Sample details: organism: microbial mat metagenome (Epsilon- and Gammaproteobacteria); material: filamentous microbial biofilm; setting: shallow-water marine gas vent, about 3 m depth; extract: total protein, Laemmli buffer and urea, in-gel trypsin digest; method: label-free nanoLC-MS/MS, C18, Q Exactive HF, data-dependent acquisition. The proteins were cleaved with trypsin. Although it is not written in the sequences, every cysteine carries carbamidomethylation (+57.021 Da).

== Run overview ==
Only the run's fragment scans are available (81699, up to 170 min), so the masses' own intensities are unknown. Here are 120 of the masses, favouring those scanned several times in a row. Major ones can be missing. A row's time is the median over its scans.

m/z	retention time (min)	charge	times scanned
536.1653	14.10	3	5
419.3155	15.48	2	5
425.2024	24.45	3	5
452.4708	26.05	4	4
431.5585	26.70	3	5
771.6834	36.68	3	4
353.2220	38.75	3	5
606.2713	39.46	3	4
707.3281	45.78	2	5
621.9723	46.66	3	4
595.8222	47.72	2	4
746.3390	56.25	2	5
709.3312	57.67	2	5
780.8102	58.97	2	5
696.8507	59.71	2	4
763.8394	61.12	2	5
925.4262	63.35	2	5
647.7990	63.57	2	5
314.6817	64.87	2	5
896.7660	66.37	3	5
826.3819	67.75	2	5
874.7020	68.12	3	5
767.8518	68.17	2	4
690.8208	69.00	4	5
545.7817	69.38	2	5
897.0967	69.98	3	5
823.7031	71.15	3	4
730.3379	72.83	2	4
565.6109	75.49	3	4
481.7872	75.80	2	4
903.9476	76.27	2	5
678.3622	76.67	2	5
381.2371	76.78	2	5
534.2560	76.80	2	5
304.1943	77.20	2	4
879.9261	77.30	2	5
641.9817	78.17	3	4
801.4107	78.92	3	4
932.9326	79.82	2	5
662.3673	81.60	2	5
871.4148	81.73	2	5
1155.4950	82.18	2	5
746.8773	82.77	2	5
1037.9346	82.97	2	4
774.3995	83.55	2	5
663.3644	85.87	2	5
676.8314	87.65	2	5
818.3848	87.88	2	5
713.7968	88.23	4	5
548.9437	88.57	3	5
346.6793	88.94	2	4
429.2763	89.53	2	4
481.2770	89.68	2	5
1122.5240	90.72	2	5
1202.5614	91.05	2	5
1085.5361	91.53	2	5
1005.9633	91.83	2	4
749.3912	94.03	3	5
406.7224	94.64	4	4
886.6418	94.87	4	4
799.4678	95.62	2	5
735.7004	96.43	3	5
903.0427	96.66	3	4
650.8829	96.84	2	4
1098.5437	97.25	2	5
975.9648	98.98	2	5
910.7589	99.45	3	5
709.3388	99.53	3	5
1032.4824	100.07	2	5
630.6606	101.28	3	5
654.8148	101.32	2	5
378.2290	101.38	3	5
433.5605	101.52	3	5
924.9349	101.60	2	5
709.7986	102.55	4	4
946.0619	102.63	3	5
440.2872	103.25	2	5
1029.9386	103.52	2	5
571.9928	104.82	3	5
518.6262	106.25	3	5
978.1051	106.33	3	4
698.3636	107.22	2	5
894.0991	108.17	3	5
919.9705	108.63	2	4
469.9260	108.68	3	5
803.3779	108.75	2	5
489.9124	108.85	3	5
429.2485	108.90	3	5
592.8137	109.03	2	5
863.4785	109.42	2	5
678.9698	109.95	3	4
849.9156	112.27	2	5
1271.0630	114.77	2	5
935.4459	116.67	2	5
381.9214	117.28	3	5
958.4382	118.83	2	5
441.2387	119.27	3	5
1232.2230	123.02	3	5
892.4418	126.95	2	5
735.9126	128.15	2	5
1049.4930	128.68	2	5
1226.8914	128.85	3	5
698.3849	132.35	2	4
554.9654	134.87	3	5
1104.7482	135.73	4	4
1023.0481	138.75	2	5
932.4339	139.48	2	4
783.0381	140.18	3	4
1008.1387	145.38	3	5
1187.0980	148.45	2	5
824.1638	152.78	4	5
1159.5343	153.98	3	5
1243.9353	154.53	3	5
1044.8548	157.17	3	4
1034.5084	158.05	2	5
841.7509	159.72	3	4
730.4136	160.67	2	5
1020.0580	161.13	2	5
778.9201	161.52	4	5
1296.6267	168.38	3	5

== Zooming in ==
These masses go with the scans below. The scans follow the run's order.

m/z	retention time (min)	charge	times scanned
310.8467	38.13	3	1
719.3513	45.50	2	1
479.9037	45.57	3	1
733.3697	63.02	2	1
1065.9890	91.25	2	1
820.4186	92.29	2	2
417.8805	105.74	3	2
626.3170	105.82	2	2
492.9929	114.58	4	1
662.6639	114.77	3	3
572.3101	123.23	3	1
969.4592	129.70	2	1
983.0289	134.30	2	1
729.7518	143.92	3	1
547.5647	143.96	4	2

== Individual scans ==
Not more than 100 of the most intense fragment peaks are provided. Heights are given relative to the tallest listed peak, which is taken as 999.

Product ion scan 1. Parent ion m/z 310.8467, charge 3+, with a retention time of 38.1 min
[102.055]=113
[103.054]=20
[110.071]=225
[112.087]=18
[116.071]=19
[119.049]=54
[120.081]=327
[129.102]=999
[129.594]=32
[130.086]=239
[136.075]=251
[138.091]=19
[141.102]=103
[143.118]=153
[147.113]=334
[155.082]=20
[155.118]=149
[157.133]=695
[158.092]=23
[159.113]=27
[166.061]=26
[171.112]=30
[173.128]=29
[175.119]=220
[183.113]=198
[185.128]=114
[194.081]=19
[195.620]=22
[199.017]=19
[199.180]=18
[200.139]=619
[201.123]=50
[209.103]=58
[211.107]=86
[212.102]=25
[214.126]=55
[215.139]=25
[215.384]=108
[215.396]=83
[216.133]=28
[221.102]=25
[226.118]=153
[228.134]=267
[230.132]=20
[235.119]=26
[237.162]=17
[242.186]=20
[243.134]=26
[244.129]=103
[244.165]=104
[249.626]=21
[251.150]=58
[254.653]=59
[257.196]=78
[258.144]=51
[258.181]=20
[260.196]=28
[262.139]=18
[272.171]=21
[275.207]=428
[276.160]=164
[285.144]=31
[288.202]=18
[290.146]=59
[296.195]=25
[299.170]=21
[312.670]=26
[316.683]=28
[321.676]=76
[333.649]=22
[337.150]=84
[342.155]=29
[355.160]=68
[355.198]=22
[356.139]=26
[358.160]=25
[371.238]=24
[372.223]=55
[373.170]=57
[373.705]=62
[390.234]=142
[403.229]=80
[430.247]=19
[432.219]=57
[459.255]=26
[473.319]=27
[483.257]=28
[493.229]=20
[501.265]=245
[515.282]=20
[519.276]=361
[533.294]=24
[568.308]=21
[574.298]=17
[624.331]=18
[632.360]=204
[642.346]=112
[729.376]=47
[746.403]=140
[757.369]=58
Peak identities:
- y(1), 147.113
- y(2), 275.207
- y(3), 390.234
- y(3)++, 195.620
- y(4), 519.276
- y(5), 632.360
- y(5)++, 316.683
- y(6), 746.403
- y(6)++, 373.705
- y(7)++, 430.247
- b(2), 185.128
- b(3), 299.170
- y(1)-H2O, 129.102
- y(1)-NH3, 130.086
- y(2)-H2O, 257.196
- y(2)-NH3, 258.181
- y(2)-NH3++, 129.594
- y(3)-H2O, 372.223
- y(4)-H2O, 501.265
- y(6)-NH3, 729.376
- a(2), 157.133
- internal-EDK-H2O, 355.160
- internal-IED, 358.160
- internal-EDK, 373.170
- imm. E, 102.055
Peptide: ALNIEDKK
Match confidence: 0.99
Could also be: -

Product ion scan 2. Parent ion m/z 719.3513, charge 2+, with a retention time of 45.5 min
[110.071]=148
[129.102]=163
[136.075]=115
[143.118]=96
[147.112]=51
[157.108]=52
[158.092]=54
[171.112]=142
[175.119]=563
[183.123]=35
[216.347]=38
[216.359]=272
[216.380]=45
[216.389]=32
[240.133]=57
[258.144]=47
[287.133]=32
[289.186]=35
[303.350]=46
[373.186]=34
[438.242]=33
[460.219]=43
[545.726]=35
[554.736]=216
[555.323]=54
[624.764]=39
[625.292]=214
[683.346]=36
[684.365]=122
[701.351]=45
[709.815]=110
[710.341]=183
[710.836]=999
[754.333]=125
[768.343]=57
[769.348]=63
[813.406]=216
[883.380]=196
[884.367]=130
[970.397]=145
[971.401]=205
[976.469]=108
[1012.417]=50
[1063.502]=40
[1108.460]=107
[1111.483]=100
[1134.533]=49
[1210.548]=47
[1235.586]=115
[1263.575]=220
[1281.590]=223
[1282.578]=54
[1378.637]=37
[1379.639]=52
Peak identities:
- y(1), 175.119
- y(5), 625.292
- y(6), 754.333
- y(7), 883.380
- y(8), 1012.417
- y(9), 1111.483
- y(10), 1210.548
- y(11), 1281.590
- b(5), 555.323
- b(6), 684.365
- b(7), 813.406
- b(8), 976.469
- b(9), 1063.502
- b(10), 1134.533
- b(11), 1263.575
- y(1)-H2O, 157.108
- y(1)-NH3, 158.092
- y(2)-NH3, 287.133
- a(11), 1235.586
- prec-H2O++, 710.341
- prec-NH3++, 710.836
- internal-AV-CO, 143.118
- internal-AV, 171.112
- imm. Y, 136.075
Peptide: RAVVEEEYSAER
Match confidence: 0.99
Could also be: -

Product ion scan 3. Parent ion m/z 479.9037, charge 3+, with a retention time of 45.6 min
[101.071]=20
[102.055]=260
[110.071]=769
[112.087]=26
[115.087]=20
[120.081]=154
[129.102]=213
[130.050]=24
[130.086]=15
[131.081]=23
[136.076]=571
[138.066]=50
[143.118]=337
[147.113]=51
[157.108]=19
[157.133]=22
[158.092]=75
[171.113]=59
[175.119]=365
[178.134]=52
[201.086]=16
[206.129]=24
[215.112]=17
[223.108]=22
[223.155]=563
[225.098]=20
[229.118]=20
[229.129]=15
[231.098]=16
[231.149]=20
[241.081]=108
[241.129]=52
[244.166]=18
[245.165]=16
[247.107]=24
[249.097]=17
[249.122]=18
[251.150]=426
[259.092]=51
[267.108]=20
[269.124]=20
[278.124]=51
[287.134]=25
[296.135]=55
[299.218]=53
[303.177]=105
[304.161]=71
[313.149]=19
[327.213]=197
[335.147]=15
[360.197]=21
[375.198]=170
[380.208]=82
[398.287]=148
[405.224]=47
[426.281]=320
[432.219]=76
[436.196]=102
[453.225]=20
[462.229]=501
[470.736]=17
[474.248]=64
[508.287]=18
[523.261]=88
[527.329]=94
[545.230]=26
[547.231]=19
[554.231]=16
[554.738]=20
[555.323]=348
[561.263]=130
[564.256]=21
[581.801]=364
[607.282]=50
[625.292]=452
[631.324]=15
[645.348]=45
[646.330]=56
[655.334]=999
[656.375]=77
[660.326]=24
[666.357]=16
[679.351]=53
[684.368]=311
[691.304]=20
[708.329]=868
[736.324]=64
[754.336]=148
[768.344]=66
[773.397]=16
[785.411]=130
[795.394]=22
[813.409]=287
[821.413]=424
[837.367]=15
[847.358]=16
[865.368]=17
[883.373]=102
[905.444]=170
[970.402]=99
Same neutral mass as scan 2, at another charge and at about the same time. The peaks in common include scan 2's b(5), b(6), b(7), y(1), y(5), y(6) and y(7).
Peak identities:
- y(1), 175.119
- y(2), 304.161
- y(3), 375.198
- y(4), 462.229
- y(5), 625.292
- y(5)++, 313.149
- y(6), 754.336
- y(7), 883.373
- b(3), 327.213
- b(4), 426.281
- b(5), 555.323
- b(6), 684.368
- b(7), 813.409
- y(1)-H2O, 157.108
- y(1)-NH3, 158.092
- y(2)-NH3, 287.134
- y(4)-NH3++, 223.108
- y(5)-H2O, 607.282
- y(6)-H2O, 736.324
- y(7)-H2O, 865.368
- b(6)-H2O, 666.357
- b(7)-H2O, 795.394
- a(3), 299.218
- a(4), 398.287
- a(5), 527.329
- a(6), 656.375
- a(7), 785.411
- imm. E, 102.055
- imm. R-NH3, 112.087
- imm. Y, 136.076
Peptide: RAVVEEEYSAER
Match confidence: 0.99
Could also be: -

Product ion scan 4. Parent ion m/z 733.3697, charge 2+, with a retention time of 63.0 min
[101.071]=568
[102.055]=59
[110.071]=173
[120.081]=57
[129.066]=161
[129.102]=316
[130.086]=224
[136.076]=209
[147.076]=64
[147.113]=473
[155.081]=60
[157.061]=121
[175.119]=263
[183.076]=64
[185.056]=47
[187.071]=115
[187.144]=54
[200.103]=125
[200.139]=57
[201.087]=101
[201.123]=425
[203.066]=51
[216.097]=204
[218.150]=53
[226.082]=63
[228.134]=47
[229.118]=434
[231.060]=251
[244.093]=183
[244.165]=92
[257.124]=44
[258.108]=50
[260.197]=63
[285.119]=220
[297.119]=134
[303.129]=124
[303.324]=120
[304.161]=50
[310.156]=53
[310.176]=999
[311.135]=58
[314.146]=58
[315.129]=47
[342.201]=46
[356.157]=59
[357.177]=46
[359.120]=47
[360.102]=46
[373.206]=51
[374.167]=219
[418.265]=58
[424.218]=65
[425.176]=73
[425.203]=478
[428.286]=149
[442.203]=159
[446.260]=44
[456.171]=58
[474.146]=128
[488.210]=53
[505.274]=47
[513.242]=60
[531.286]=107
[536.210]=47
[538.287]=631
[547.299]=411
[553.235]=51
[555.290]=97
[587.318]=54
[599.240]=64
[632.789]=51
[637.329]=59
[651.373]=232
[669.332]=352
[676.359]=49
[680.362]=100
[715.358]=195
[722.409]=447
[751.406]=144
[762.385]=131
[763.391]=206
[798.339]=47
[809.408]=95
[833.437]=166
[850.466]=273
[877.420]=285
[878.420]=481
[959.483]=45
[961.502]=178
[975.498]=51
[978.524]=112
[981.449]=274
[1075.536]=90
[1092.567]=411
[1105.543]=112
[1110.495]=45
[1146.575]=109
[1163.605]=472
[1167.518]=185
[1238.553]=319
Peak identities:
- y(1), 147.113
- y(2), 310.176
- y(3), 425.203
- y(4), 538.287
- y(5), 651.373
- y(6), 722.409
- y(7), 850.466
- y(8), 978.524
- y(9), 1092.567
- y(10), 1163.605
- b(3), 303.129
- b(4), 374.167
- b(5), 488.210
- y(1)-H2O, 129.102
- y(1)-NH3, 130.086
- y(7)-NH3, 833.437
- y(8)-NH3, 961.502
- y(9)-NH3, 1075.536
- y(10)-NH3, 1146.575
- y(11)-H2O++, 637.329
- b(2)-H2O, 157.061
- b(3)-H2O, 285.119
- b(4)-H2O, 356.157
- b(6)-NH3, 599.240
- b(8)-NH3, 798.339
- a(2), 147.076
- internal-QA, 200.103
- internal-ID-CO, 201.123
- internal-SQ, 216.097
- internal-ID, 229.118
- internal-QQ, 257.124
- internal-QAN, 314.146
- internal-IID, 342.201
- internal-QANQ, 442.203
- imm. Q, 101.071
- imm. Y, 136.076
Peptide: SSQANQQAIIDYK
Match confidence: 0.99
Could also be: -

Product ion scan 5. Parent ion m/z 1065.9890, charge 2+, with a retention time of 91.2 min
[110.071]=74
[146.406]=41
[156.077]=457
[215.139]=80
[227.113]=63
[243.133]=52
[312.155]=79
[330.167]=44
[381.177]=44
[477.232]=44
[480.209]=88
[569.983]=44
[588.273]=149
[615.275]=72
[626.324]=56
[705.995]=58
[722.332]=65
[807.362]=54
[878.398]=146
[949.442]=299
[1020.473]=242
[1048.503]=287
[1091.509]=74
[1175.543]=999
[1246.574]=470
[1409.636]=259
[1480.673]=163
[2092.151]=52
Peak identities:
- y(1), 156.077
- y(2), 227.113
- y(7), 626.324
- y(10), 949.442
- y(12), 1175.543
- y(12)++, 588.273
- y(13), 1246.574
- y(14), 1409.636
- y(15), 1480.673
- b(2), 243.133
- b(3), 330.167
- b(7), 722.332
- b(3)-H2O, 312.155
- a(2), 215.139
- imm. H, 110.071
Peptide: EISSSFAYAPEGHESGLAAAH
Match confidence: 0.99
Could also be: -

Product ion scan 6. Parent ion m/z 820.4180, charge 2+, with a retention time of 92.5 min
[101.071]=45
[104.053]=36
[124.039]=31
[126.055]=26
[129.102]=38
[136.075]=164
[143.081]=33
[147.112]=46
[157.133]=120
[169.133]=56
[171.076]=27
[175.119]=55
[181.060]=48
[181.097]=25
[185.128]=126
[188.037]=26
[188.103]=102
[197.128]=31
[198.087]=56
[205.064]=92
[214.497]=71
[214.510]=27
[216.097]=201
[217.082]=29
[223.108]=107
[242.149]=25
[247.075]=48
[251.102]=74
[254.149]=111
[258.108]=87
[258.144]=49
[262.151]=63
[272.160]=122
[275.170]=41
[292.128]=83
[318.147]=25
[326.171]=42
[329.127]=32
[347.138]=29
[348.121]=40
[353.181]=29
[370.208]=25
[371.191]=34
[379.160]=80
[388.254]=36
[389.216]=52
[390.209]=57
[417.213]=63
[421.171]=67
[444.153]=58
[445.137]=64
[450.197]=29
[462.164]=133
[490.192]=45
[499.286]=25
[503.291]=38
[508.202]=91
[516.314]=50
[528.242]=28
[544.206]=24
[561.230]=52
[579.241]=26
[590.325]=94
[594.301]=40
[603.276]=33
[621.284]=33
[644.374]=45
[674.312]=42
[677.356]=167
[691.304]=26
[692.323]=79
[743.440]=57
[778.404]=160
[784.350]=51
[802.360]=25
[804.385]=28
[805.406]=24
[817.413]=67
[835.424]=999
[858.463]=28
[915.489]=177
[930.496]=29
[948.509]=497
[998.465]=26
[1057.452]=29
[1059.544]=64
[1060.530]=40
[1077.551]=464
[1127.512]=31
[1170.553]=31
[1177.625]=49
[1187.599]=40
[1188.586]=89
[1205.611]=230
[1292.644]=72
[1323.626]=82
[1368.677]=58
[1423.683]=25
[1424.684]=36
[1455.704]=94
Peak identities:
- y(1), 175.119
- y(2), 262.151
- y(3), 390.209
- y(5), 590.325
- y(6), 677.356
- y(7), 778.404
- y(8), 835.424
- y(9), 948.509
- y(10), 1077.551
- y(11), 1205.611
- y(12), 1368.677
- y(13), 1455.704
- b(2), 185.128
- b(3), 272.160
- b(6), 692.323
- b(7), 805.406
- y(8)-H2O, 817.413
- y(9)-H2O, 930.496
- y(10)-H2O, 1059.544
- y(10)-NH3, 1060.530
- y(11)-H2O, 1187.599
- y(11)-NH3, 1188.586
- y(11)-H2O++, 594.301
- b(3)-H2O, 254.149
- b(4)-H2O, 417.213
- b(6)-H2O, 674.312
- a(2), 157.133
- internal-QS-CO, 188.103
- internal-QS-H2O, 198.087
- internal-QS, 216.097
- internal-SY-CO, 223.108
- internal-SY, 251.102
- internal-QE, 258.108
- internal-YQ, 292.128
- internal-QEI-H2O, 353.181
- internal-QEI, 371.191
- internal-SYQ, 379.160
- internal-YQE, 421.171
- internal-SYQE, 508.202
- imm. Q, 101.071
- imm. Y, 136.075
Peptide: AISYQEIGTSTVQSR
Match confidence: 0.99
Could also be: -

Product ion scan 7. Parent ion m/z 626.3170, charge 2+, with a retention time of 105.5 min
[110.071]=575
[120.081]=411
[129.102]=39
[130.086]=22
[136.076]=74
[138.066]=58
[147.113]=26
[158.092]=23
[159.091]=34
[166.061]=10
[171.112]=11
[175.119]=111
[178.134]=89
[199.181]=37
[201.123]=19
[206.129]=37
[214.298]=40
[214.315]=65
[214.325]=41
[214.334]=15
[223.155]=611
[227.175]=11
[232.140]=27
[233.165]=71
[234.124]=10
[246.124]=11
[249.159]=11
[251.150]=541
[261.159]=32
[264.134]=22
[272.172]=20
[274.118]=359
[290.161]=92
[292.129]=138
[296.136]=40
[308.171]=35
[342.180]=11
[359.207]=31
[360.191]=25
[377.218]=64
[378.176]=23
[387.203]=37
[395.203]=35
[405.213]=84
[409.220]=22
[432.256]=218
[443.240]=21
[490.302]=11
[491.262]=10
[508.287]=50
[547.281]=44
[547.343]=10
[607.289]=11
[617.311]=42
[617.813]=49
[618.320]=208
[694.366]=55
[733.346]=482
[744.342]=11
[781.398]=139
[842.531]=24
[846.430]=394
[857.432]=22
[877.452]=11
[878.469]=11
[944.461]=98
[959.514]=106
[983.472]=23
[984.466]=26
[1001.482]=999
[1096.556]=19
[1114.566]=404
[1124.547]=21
Peak identities:
- y(1), 175.119
- y(2), 232.140
- y(3), 395.203
- y(4), 508.287
- y(5), 694.366
- y(6), 781.398
- y(7), 944.461
- y(8), 1001.482
- y(9), 1114.566
- b(2), 251.150
- b(3), 308.171
- b(6), 744.342
- b(7), 857.432
- y(1)-NH3, 158.092
- y(3)-NH3, 378.176
- y(4)-NH3, 491.262
- y(8)-H2O, 983.472
- y(9)-H2O, 1096.556
- b(3)-H2O, 290.161
- a(2), 223.155
- prec-H2O++, 617.311
- internal-LG, 171.112
- internal-SW-CO, 246.124
- internal-SW, 274.118
- internal-SWL, 387.203
- imm. H, 110.071
- imm. Y, 136.076
- imm. W, 159.091
- prec-H2O++ isotope, 617.813
Peptide: HLGYSWLYGR
Match confidence: 0.99
Could also be: -

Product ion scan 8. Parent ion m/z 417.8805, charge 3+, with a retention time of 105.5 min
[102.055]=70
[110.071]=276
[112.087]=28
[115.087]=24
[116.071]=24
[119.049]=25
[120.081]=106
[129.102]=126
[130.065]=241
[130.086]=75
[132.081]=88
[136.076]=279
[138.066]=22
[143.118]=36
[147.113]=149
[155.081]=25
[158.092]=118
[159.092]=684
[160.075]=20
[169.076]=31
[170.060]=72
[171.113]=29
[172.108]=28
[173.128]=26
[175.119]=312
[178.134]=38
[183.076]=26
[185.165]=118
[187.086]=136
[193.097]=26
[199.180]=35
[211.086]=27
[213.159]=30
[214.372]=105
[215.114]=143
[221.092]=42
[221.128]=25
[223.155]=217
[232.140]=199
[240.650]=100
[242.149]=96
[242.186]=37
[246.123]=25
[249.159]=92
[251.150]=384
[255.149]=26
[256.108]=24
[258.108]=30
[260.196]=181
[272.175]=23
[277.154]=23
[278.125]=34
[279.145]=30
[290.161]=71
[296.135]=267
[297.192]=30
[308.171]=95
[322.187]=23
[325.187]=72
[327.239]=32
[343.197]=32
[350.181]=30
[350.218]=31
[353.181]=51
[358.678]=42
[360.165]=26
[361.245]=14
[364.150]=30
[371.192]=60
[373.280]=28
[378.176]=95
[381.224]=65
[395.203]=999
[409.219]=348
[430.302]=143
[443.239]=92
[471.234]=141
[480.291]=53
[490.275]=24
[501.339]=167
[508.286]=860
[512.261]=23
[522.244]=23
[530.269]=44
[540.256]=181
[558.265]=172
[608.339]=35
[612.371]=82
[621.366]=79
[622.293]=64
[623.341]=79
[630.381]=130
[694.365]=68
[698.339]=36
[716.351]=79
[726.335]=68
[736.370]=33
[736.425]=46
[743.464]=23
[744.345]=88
The same neutral mass as scan 7, at another charge and at about the same time. The peaks in common include scan 7's b(2), b(3), b(6), y(1), y(2), y(3), y(4) and y(5).
Peak identities:
- y(1), 175.119
- y(2), 232.140
- y(3), 395.203
- y(4), 508.286
- y(5), 694.365
- b(2), 251.150
- b(3), 308.171
- b(4), 471.234
- b(5), 558.265
- b(6), 744.345
- y(1)-NH3, 158.092
- y(2)-NH3, 215.114
- y(3)-NH3, 378.176
- y(4)-H2O, 490.275
- b(3)-H2O, 290.161
- b(5)-H2O, 540.256
- b(6)-H2O, 726.335
- a(2), 223.155
- a(4), 443.239
- a(5), 530.269
- a(6), 716.351
- internal-LG-CO, 143.118
- internal-LG, 171.113
- internal-GY-CO, 193.097
- internal-GY, 221.092
- internal-LY-CO, 249.159
- internal-LY, 277.154
- imm. H, 110.071
- imm. R-NH3, 112.087
- imm. Y, 136.076
- imm. W, 159.092
Peptide: HLGYSWLYGR
Match confidence: 0.99
Could also be: -

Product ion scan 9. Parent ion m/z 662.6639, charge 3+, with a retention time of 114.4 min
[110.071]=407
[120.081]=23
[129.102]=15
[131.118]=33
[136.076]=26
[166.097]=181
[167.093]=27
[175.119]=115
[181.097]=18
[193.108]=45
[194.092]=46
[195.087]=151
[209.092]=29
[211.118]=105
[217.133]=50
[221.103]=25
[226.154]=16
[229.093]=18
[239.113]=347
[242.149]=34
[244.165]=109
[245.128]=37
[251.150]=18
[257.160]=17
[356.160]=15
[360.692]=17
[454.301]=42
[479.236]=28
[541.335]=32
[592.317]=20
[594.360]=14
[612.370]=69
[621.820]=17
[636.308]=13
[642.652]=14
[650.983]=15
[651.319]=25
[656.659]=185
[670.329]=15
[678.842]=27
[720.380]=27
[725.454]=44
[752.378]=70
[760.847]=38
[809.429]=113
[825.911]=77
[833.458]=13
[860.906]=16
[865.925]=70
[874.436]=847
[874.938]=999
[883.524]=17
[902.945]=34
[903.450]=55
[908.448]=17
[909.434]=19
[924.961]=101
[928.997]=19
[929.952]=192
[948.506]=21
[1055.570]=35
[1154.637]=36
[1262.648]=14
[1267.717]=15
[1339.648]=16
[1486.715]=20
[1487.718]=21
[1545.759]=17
Peak identities:
- y(1), 175.119
- y(6), 809.429
- y(9)++, 621.820
- y(10)++, 678.842
- y(11)++, 752.378
- y(12)++, 825.911
- y(13)++, 874.436
- y(14)++, 924.961
- b(2), 239.113
- y(2)-NH3, 257.160
- y(7)-NH3, 948.506
- y(10)-NH3, 1339.648
- y(10)-NH3++, 670.329
- y(11)-NH3, 1486.715
- y(13)-NH3++, 865.925
- b(2)-H2O, 221.103
- a(2), 211.118
- prec-H2O+++, 656.659
- internal-PF-CO, 217.133
- internal-NN, 229.093
- internal-PF, 245.128
- imm. H, 110.071
- imm. F, 120.081
- imm. Y, 136.076
- y(13)++ isotope, 874.938
- y(11)-NH3 isotope, 1487.718
Peptide: HTPFFNNYRPQFYVR
Match confidence: 0.99
Could also be: -

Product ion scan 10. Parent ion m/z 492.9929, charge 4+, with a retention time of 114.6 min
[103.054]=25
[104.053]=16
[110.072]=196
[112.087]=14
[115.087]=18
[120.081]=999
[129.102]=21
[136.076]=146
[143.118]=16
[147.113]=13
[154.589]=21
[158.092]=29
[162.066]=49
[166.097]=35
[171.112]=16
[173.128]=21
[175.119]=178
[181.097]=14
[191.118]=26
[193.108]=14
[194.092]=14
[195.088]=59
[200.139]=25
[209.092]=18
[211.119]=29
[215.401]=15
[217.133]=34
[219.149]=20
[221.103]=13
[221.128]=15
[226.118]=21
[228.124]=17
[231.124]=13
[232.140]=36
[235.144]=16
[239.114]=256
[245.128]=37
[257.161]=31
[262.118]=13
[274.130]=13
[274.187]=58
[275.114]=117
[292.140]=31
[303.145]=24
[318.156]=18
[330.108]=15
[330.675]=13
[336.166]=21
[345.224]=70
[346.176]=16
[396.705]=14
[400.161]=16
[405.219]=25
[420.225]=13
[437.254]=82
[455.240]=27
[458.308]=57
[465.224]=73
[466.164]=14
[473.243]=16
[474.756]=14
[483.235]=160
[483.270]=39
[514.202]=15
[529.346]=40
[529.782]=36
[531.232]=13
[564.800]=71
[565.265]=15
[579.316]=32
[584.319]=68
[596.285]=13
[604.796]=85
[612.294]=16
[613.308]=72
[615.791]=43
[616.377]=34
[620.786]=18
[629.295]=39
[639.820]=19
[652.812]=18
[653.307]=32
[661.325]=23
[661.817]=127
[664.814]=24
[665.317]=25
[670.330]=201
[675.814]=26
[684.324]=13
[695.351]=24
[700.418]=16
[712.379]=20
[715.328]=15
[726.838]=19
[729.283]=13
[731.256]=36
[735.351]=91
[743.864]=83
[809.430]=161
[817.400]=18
Against scan 9, the neutral mass is about 17.03 Da lighter. The peaks in common include that scan's b(2), y(1) and y(6). Shifted by that mass, divided by the ion's charge: scan 9's y(9)++ to 613.308, y(10)++ to 670.330, y(11)++ to 743.864, y(12)++ to 817.400.
Peak identities:
- y(1), 175.119
- y(2), 274.187
- y(3), 437.254
- y(4), 584.319
- y(5), 712.379
- y(6), 809.430
- y(6)++, 405.219
- y(7)++, 483.270
- y(8)++, 564.800
- y(9)++, 613.308
- y(10)++, 670.330
- y(11)++, 743.864
- y(12)++, 817.400
- b(2), 239.114
- b(3), 336.166
- b(4), 483.235
- b(10)++, 629.295
- y(1)-NH3, 158.092
- y(2)-NH3, 257.161
- y(3)-NH3, 420.225
- y(5)-NH3, 695.351
- y(6)-NH3++, 396.705
- y(7)-NH3++, 474.756
- y(9)-NH3++, 604.796
- y(10)-NH3++, 661.817
- y(11)-NH3++, 735.351
- b(2)-H2O, 221.103
- b(3)-H2O, 318.156
- b(4)-H2O, 465.224
- b(5)-H2O, 612.294
- b(11)-H2O++, 684.324
- a(2), 211.119
- a(4), 455.240
- internal-PF-CO, 217.133
- internal-PQ, 226.118
- internal-PF, 245.128
- internal-FN, 262.118
- internal-TPF, 346.176
- internal-NN(-nh3)YR, 531.232
- imm. H, 110.072
- imm. R-NH3, 112.087
- imm. F, 120.081
- imm. Y, 136.076
Peptide: HTPFFNN(-nh3)YRPQFYVR
Match confidence: 0.70
Could also be: -

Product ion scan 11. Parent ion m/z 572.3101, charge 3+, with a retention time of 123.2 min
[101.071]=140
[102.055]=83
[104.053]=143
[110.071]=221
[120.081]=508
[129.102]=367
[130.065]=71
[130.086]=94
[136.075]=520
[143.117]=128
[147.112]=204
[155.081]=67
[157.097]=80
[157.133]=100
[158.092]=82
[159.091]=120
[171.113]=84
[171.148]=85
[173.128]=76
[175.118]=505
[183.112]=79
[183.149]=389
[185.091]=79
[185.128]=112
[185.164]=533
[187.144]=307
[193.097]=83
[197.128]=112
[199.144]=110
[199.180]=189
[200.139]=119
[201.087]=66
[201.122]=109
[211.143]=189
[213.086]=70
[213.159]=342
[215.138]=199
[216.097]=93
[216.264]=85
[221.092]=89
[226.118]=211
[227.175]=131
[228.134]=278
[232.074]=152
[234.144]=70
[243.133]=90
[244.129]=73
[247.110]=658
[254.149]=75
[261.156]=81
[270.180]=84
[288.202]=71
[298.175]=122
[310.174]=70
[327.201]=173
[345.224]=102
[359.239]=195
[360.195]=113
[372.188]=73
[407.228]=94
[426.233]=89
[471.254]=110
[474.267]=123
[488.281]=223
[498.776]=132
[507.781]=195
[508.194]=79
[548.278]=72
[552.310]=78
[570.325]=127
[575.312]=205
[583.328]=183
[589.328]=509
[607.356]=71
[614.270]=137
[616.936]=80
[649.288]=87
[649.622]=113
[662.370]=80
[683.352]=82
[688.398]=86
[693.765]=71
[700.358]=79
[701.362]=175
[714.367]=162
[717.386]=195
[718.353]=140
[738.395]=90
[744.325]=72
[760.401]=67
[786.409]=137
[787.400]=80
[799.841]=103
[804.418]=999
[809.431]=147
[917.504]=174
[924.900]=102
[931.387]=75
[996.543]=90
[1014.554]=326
Peak identities:
- y(1), 175.118
- y(2), 288.202
- y(3), 359.239
- y(4), 488.281
- y(5), 589.328
- y(6), 717.386
- y(7), 804.418
- y(8), 917.504
- y(9), 1014.554
- y(9)++, 507.781
- b(3), 244.129
- b(4), 372.188
- b(5), 471.254
- b(6), 570.325
- b(7), 701.362
- y(1)-NH3, 158.092
- y(6)-NH3, 700.358
- y(7)-H2O, 786.409
- y(9)-H2O, 996.543
- y(9)-H2O++, 498.776
- b(3)-H2O, 226.118
- b(6)-H2O, 552.310
- b(7)-H2O, 683.352
- internal-PIS, 298.175
- internal-VQV, 327.201
- internal-PISQ, 426.233
- imm. Q, 101.071
- imm. E, 102.055
- imm. M, 104.053
Peptide: GSVQVVMPISQTEALR
Match confidence: 0.99
Could also be: -

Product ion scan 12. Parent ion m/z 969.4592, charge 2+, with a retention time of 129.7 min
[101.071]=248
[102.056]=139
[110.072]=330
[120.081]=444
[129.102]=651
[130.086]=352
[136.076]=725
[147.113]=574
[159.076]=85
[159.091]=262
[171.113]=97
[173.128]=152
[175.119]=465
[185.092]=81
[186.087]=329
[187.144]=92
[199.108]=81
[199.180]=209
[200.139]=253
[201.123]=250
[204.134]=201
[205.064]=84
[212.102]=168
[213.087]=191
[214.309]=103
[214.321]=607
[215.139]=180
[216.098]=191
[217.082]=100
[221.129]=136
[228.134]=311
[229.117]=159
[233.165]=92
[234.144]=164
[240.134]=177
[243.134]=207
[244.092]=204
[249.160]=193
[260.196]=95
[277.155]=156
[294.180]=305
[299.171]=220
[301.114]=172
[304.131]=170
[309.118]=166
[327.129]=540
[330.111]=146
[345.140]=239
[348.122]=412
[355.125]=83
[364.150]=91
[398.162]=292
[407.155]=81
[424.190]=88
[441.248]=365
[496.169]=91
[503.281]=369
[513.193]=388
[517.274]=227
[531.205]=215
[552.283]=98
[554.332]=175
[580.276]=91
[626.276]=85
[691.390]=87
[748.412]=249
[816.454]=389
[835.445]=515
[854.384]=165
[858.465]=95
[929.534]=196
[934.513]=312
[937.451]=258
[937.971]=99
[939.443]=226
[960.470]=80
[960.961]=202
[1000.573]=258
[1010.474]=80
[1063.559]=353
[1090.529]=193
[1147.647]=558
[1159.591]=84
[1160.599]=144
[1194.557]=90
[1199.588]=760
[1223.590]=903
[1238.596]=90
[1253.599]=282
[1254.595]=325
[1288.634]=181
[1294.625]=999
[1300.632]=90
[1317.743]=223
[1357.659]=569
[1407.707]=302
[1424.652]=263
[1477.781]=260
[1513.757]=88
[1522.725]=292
Peak identities:
- y(1), 147.113
- y(2), 294.180
- y(3), 441.248
- y(4), 554.332
- y(5), 691.390
- y(6), 748.412
- y(7), 835.445
- y(8), 934.513
- y(9), 1063.559
- y(10), 1223.590
- y(11), 1294.625
- y(12), 1407.707
- y(13), 1522.725
- b(3), 345.140
- b(5), 531.205
- y(1)-H2O, 129.102
- y(1)-NH3, 130.086
- y(2)-NH3, 277.155
- b(2)-H2O, 213.087
- b(3)-H2O, 327.129
- b(4)-H2O, 398.162
- b(5)-H2O, 513.193
- b(6)-H2O, 626.276
- a(1), 102.056
- internal-NAD, 301.114
- imm. H, 110.072
- imm. F, 120.081
Peptide: ETNADLACEVSGHIFFK
Match confidence: 0.99
Could also be: -

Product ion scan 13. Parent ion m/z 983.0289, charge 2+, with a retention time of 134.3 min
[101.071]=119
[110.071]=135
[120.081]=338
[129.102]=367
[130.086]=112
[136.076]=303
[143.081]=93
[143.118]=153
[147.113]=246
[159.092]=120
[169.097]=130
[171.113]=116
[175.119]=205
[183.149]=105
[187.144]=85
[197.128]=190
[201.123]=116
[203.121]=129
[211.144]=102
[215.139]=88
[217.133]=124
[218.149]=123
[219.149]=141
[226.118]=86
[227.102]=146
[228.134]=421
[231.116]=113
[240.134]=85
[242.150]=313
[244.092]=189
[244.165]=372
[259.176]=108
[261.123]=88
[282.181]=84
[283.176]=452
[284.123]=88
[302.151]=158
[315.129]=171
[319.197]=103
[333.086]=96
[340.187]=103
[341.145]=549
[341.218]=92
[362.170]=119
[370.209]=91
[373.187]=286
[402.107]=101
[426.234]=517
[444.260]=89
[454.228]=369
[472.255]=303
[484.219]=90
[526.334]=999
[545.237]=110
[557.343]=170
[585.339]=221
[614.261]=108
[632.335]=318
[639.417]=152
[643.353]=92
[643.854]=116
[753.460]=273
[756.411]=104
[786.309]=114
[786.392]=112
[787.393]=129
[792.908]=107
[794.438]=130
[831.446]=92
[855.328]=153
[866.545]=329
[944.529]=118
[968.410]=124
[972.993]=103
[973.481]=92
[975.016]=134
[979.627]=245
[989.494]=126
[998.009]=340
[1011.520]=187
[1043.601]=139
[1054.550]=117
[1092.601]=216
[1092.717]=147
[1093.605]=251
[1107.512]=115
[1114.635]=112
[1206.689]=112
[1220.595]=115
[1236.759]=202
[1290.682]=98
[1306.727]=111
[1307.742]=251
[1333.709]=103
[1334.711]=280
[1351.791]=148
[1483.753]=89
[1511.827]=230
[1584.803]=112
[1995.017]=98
Peak identities:
- y(1), 147.113
- y(2), 244.165
- y(5), 526.334
- y(6), 639.417
- y(7), 753.460
- y(8), 866.545
- y(9), 979.627
- y(10), 1092.717
- y(12), 1236.759
- y(13), 1351.791
- y(14), 1511.827
- y(14)++, 756.411
- b(3), 284.123
- b(4), 341.145
- b(5), 454.228
- b(6), 614.261
- b(8), 786.309
- y(1)-H2O, 129.102
- y(1)-NH3, 130.086
- b(9)-H2O, 855.328
- b(10)-H2O, 968.410
- a(5), 426.234
- internal-AGI, 242.150
- internal-PGK, 283.176
- internal-CDG, 333.086
- internal-IIN, 341.218
- imm. Q, 101.071
Peptide: (pyro)-QTAGICDGSLIINLPGKPK
Match confidence: 0.99
Could also be: -

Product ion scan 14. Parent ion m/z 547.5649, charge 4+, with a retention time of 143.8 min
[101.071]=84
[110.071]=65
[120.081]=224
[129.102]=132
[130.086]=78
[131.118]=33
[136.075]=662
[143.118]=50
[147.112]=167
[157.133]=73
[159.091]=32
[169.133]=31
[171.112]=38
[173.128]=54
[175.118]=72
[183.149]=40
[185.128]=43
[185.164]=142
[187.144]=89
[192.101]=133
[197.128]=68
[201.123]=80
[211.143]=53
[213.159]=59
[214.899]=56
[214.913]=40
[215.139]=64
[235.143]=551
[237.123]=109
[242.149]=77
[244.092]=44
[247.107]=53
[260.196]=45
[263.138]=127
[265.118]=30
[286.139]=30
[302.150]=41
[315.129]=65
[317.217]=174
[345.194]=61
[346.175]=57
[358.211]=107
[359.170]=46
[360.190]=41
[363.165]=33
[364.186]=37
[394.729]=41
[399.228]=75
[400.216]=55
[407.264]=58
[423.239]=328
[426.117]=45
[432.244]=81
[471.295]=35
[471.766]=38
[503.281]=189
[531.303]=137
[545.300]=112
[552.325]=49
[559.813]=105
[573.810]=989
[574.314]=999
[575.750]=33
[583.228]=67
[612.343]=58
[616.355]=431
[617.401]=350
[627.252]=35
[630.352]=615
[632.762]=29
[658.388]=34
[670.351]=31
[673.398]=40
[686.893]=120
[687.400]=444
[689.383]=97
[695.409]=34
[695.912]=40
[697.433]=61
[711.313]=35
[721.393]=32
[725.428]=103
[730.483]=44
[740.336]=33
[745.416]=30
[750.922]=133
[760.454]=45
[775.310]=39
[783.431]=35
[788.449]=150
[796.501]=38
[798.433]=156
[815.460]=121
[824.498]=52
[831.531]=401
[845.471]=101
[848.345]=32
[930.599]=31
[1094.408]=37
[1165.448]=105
Peak identities:
- y(1), 147.112
- y(2), 260.196
- y(3), 317.217
- y(4), 432.244
- y(5), 503.281
- y(6), 574.314
- y(7), 687.400
- y(8), 815.460
- b(5), 552.325
- b(6), 689.383
- b(6)++, 345.194
- b(7), 788.449
- b(7)++, 394.729
- b(8), 845.471
- b(8)++, 423.239
- b(9)++, 471.766
- b(10)++, 545.300
- b(11)++, 573.810
- b(12)++, 630.352
- b(13)++, 686.893
- b(14)++, 750.922
- y(1)-H2O, 129.102
- y(1)-NH3, 130.086
- y(8)-NH3, 798.433
- y(8)-H2O++, 399.228
- a(7), 760.454
- internal-LG-CO, 143.118
- internal-LA-CO, 157.133
- internal-LG, 171.112
- internal-LA, 185.128
- internal-LQ, 242.149
- internal-ADG, 244.092
- internal-DGI, 286.139
- internal-GPF, 302.150
- internal-AADG, 315.129
- internal-GPFG, 359.170
- imm. Q, 101.071
- imm. H, 110.071
- imm. F, 120.081
Peptide: RLGPQHVGPFGLLQLAADGIK
Match confidence: 0.99
Could also be: -

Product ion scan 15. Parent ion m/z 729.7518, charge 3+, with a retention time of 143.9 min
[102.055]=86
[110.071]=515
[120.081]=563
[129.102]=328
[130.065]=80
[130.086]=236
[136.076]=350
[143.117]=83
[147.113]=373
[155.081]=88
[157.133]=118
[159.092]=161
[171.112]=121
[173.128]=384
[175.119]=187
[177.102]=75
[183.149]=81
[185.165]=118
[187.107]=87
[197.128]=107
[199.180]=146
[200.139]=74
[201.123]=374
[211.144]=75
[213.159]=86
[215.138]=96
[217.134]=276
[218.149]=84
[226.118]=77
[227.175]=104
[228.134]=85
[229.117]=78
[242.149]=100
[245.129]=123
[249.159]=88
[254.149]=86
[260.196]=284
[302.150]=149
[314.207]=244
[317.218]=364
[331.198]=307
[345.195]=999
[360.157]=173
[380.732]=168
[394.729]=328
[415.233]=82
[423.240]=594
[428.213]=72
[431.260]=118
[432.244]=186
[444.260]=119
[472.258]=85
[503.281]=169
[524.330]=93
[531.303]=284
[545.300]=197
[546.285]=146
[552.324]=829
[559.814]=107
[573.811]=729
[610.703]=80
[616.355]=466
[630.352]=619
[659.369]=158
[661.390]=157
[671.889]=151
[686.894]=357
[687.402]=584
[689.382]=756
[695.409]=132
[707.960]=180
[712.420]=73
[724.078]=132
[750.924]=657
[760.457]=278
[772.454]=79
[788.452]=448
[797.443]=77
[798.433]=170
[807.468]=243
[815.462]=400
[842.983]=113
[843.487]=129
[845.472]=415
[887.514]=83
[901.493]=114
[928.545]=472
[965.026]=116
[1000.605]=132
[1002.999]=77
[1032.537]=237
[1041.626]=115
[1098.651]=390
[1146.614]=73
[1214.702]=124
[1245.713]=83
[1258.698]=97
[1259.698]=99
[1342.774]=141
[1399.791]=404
Same neutral mass as scan 14, at another charge and at about the same time. Shared peaks include that scan's b(14)++, y(1), y(2), y(3), y(4), y(5), y(7) and y(8).
Peak identities:
- y(1), 147.113
- y(2), 260.196
- y(3), 317.218
- y(4), 432.244
- y(5), 503.281
- y(7), 687.402
- y(8), 815.462
- y(9), 928.545
- y(10), 1041.626
- y(11), 1098.651
- y(12), 1245.713
- y(13), 1342.774
- y(13)++, 671.889
- y(14), 1399.791
- b(5), 552.324
- b(6), 689.382
- b(6)++, 345.195
- b(7), 788.452
- b(7)++, 394.729
- b(8), 845.472
- b(8)++, 423.240
- b(10)++, 545.300
- b(11), 1146.614
- b(11)++, 573.811
- b(12), 1259.698
- b(12)++, 630.352
- b(13)++, 686.894
- b(14)++, 750.924
- b(15)++, 807.468
- b(16)++, 842.983
- y(1)-H2O, 129.102
- y(1)-NH3, 130.086
- y(8)-H2O, 797.443
- y(8)-NH3, 798.433
- a(5), 524.330
- a(6), 661.390
- a(7), 760.457
- prec-NH3+++, 724.078
- internal-LG-CO, 143.117
- internal-GP, 155.081
- internal-LG, 171.112
- internal-LL-CO, 199.180
- internal-PF-CO, 217.134
- internal-PQ, 226.118
- internal-LL, 227.175
- internal-LQ, 242.149
- internal-PF, 245.129
- internal-VGP, 254.149
- internal-GPF, 302.150
- internal-PFGL, 415.233
- imm. H, 110.071
- imm. F, 120.081
- b(16)++ isotope, 843.487
Peptide: RLGPQHVGPFGLLQLAADGIK
Match confidence: 0.99
Could also be: -

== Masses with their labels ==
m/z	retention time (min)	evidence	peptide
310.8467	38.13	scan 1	ALNIEDKK
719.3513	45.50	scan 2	RAVVEEEYSAER
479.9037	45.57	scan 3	RAVVEEEYSAER
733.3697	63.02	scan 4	SSQANQQAIIDYK
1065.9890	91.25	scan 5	EISSSFAYAPEGHESGLAAAH
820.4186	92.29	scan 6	AISYQEIGTSTVQSR
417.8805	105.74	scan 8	HLGYSWLYGR
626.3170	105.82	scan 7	HLGYSWLYGR
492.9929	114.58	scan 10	HTPFFNN(-nh3)YRPQFYVR (uncertain)
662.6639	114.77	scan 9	HTPFFNNYRPQFYVR
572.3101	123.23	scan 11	GSVQVVMPISQTEALR
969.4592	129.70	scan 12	ETNADLACEVSGHIFFK
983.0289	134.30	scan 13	(pyro)-QTAGICDGSLIINLPGKPK
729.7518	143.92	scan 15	RLGPQHVGPFGLLQLAADGIK
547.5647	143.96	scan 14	RLGPQHVGPFGLLQLAADGIK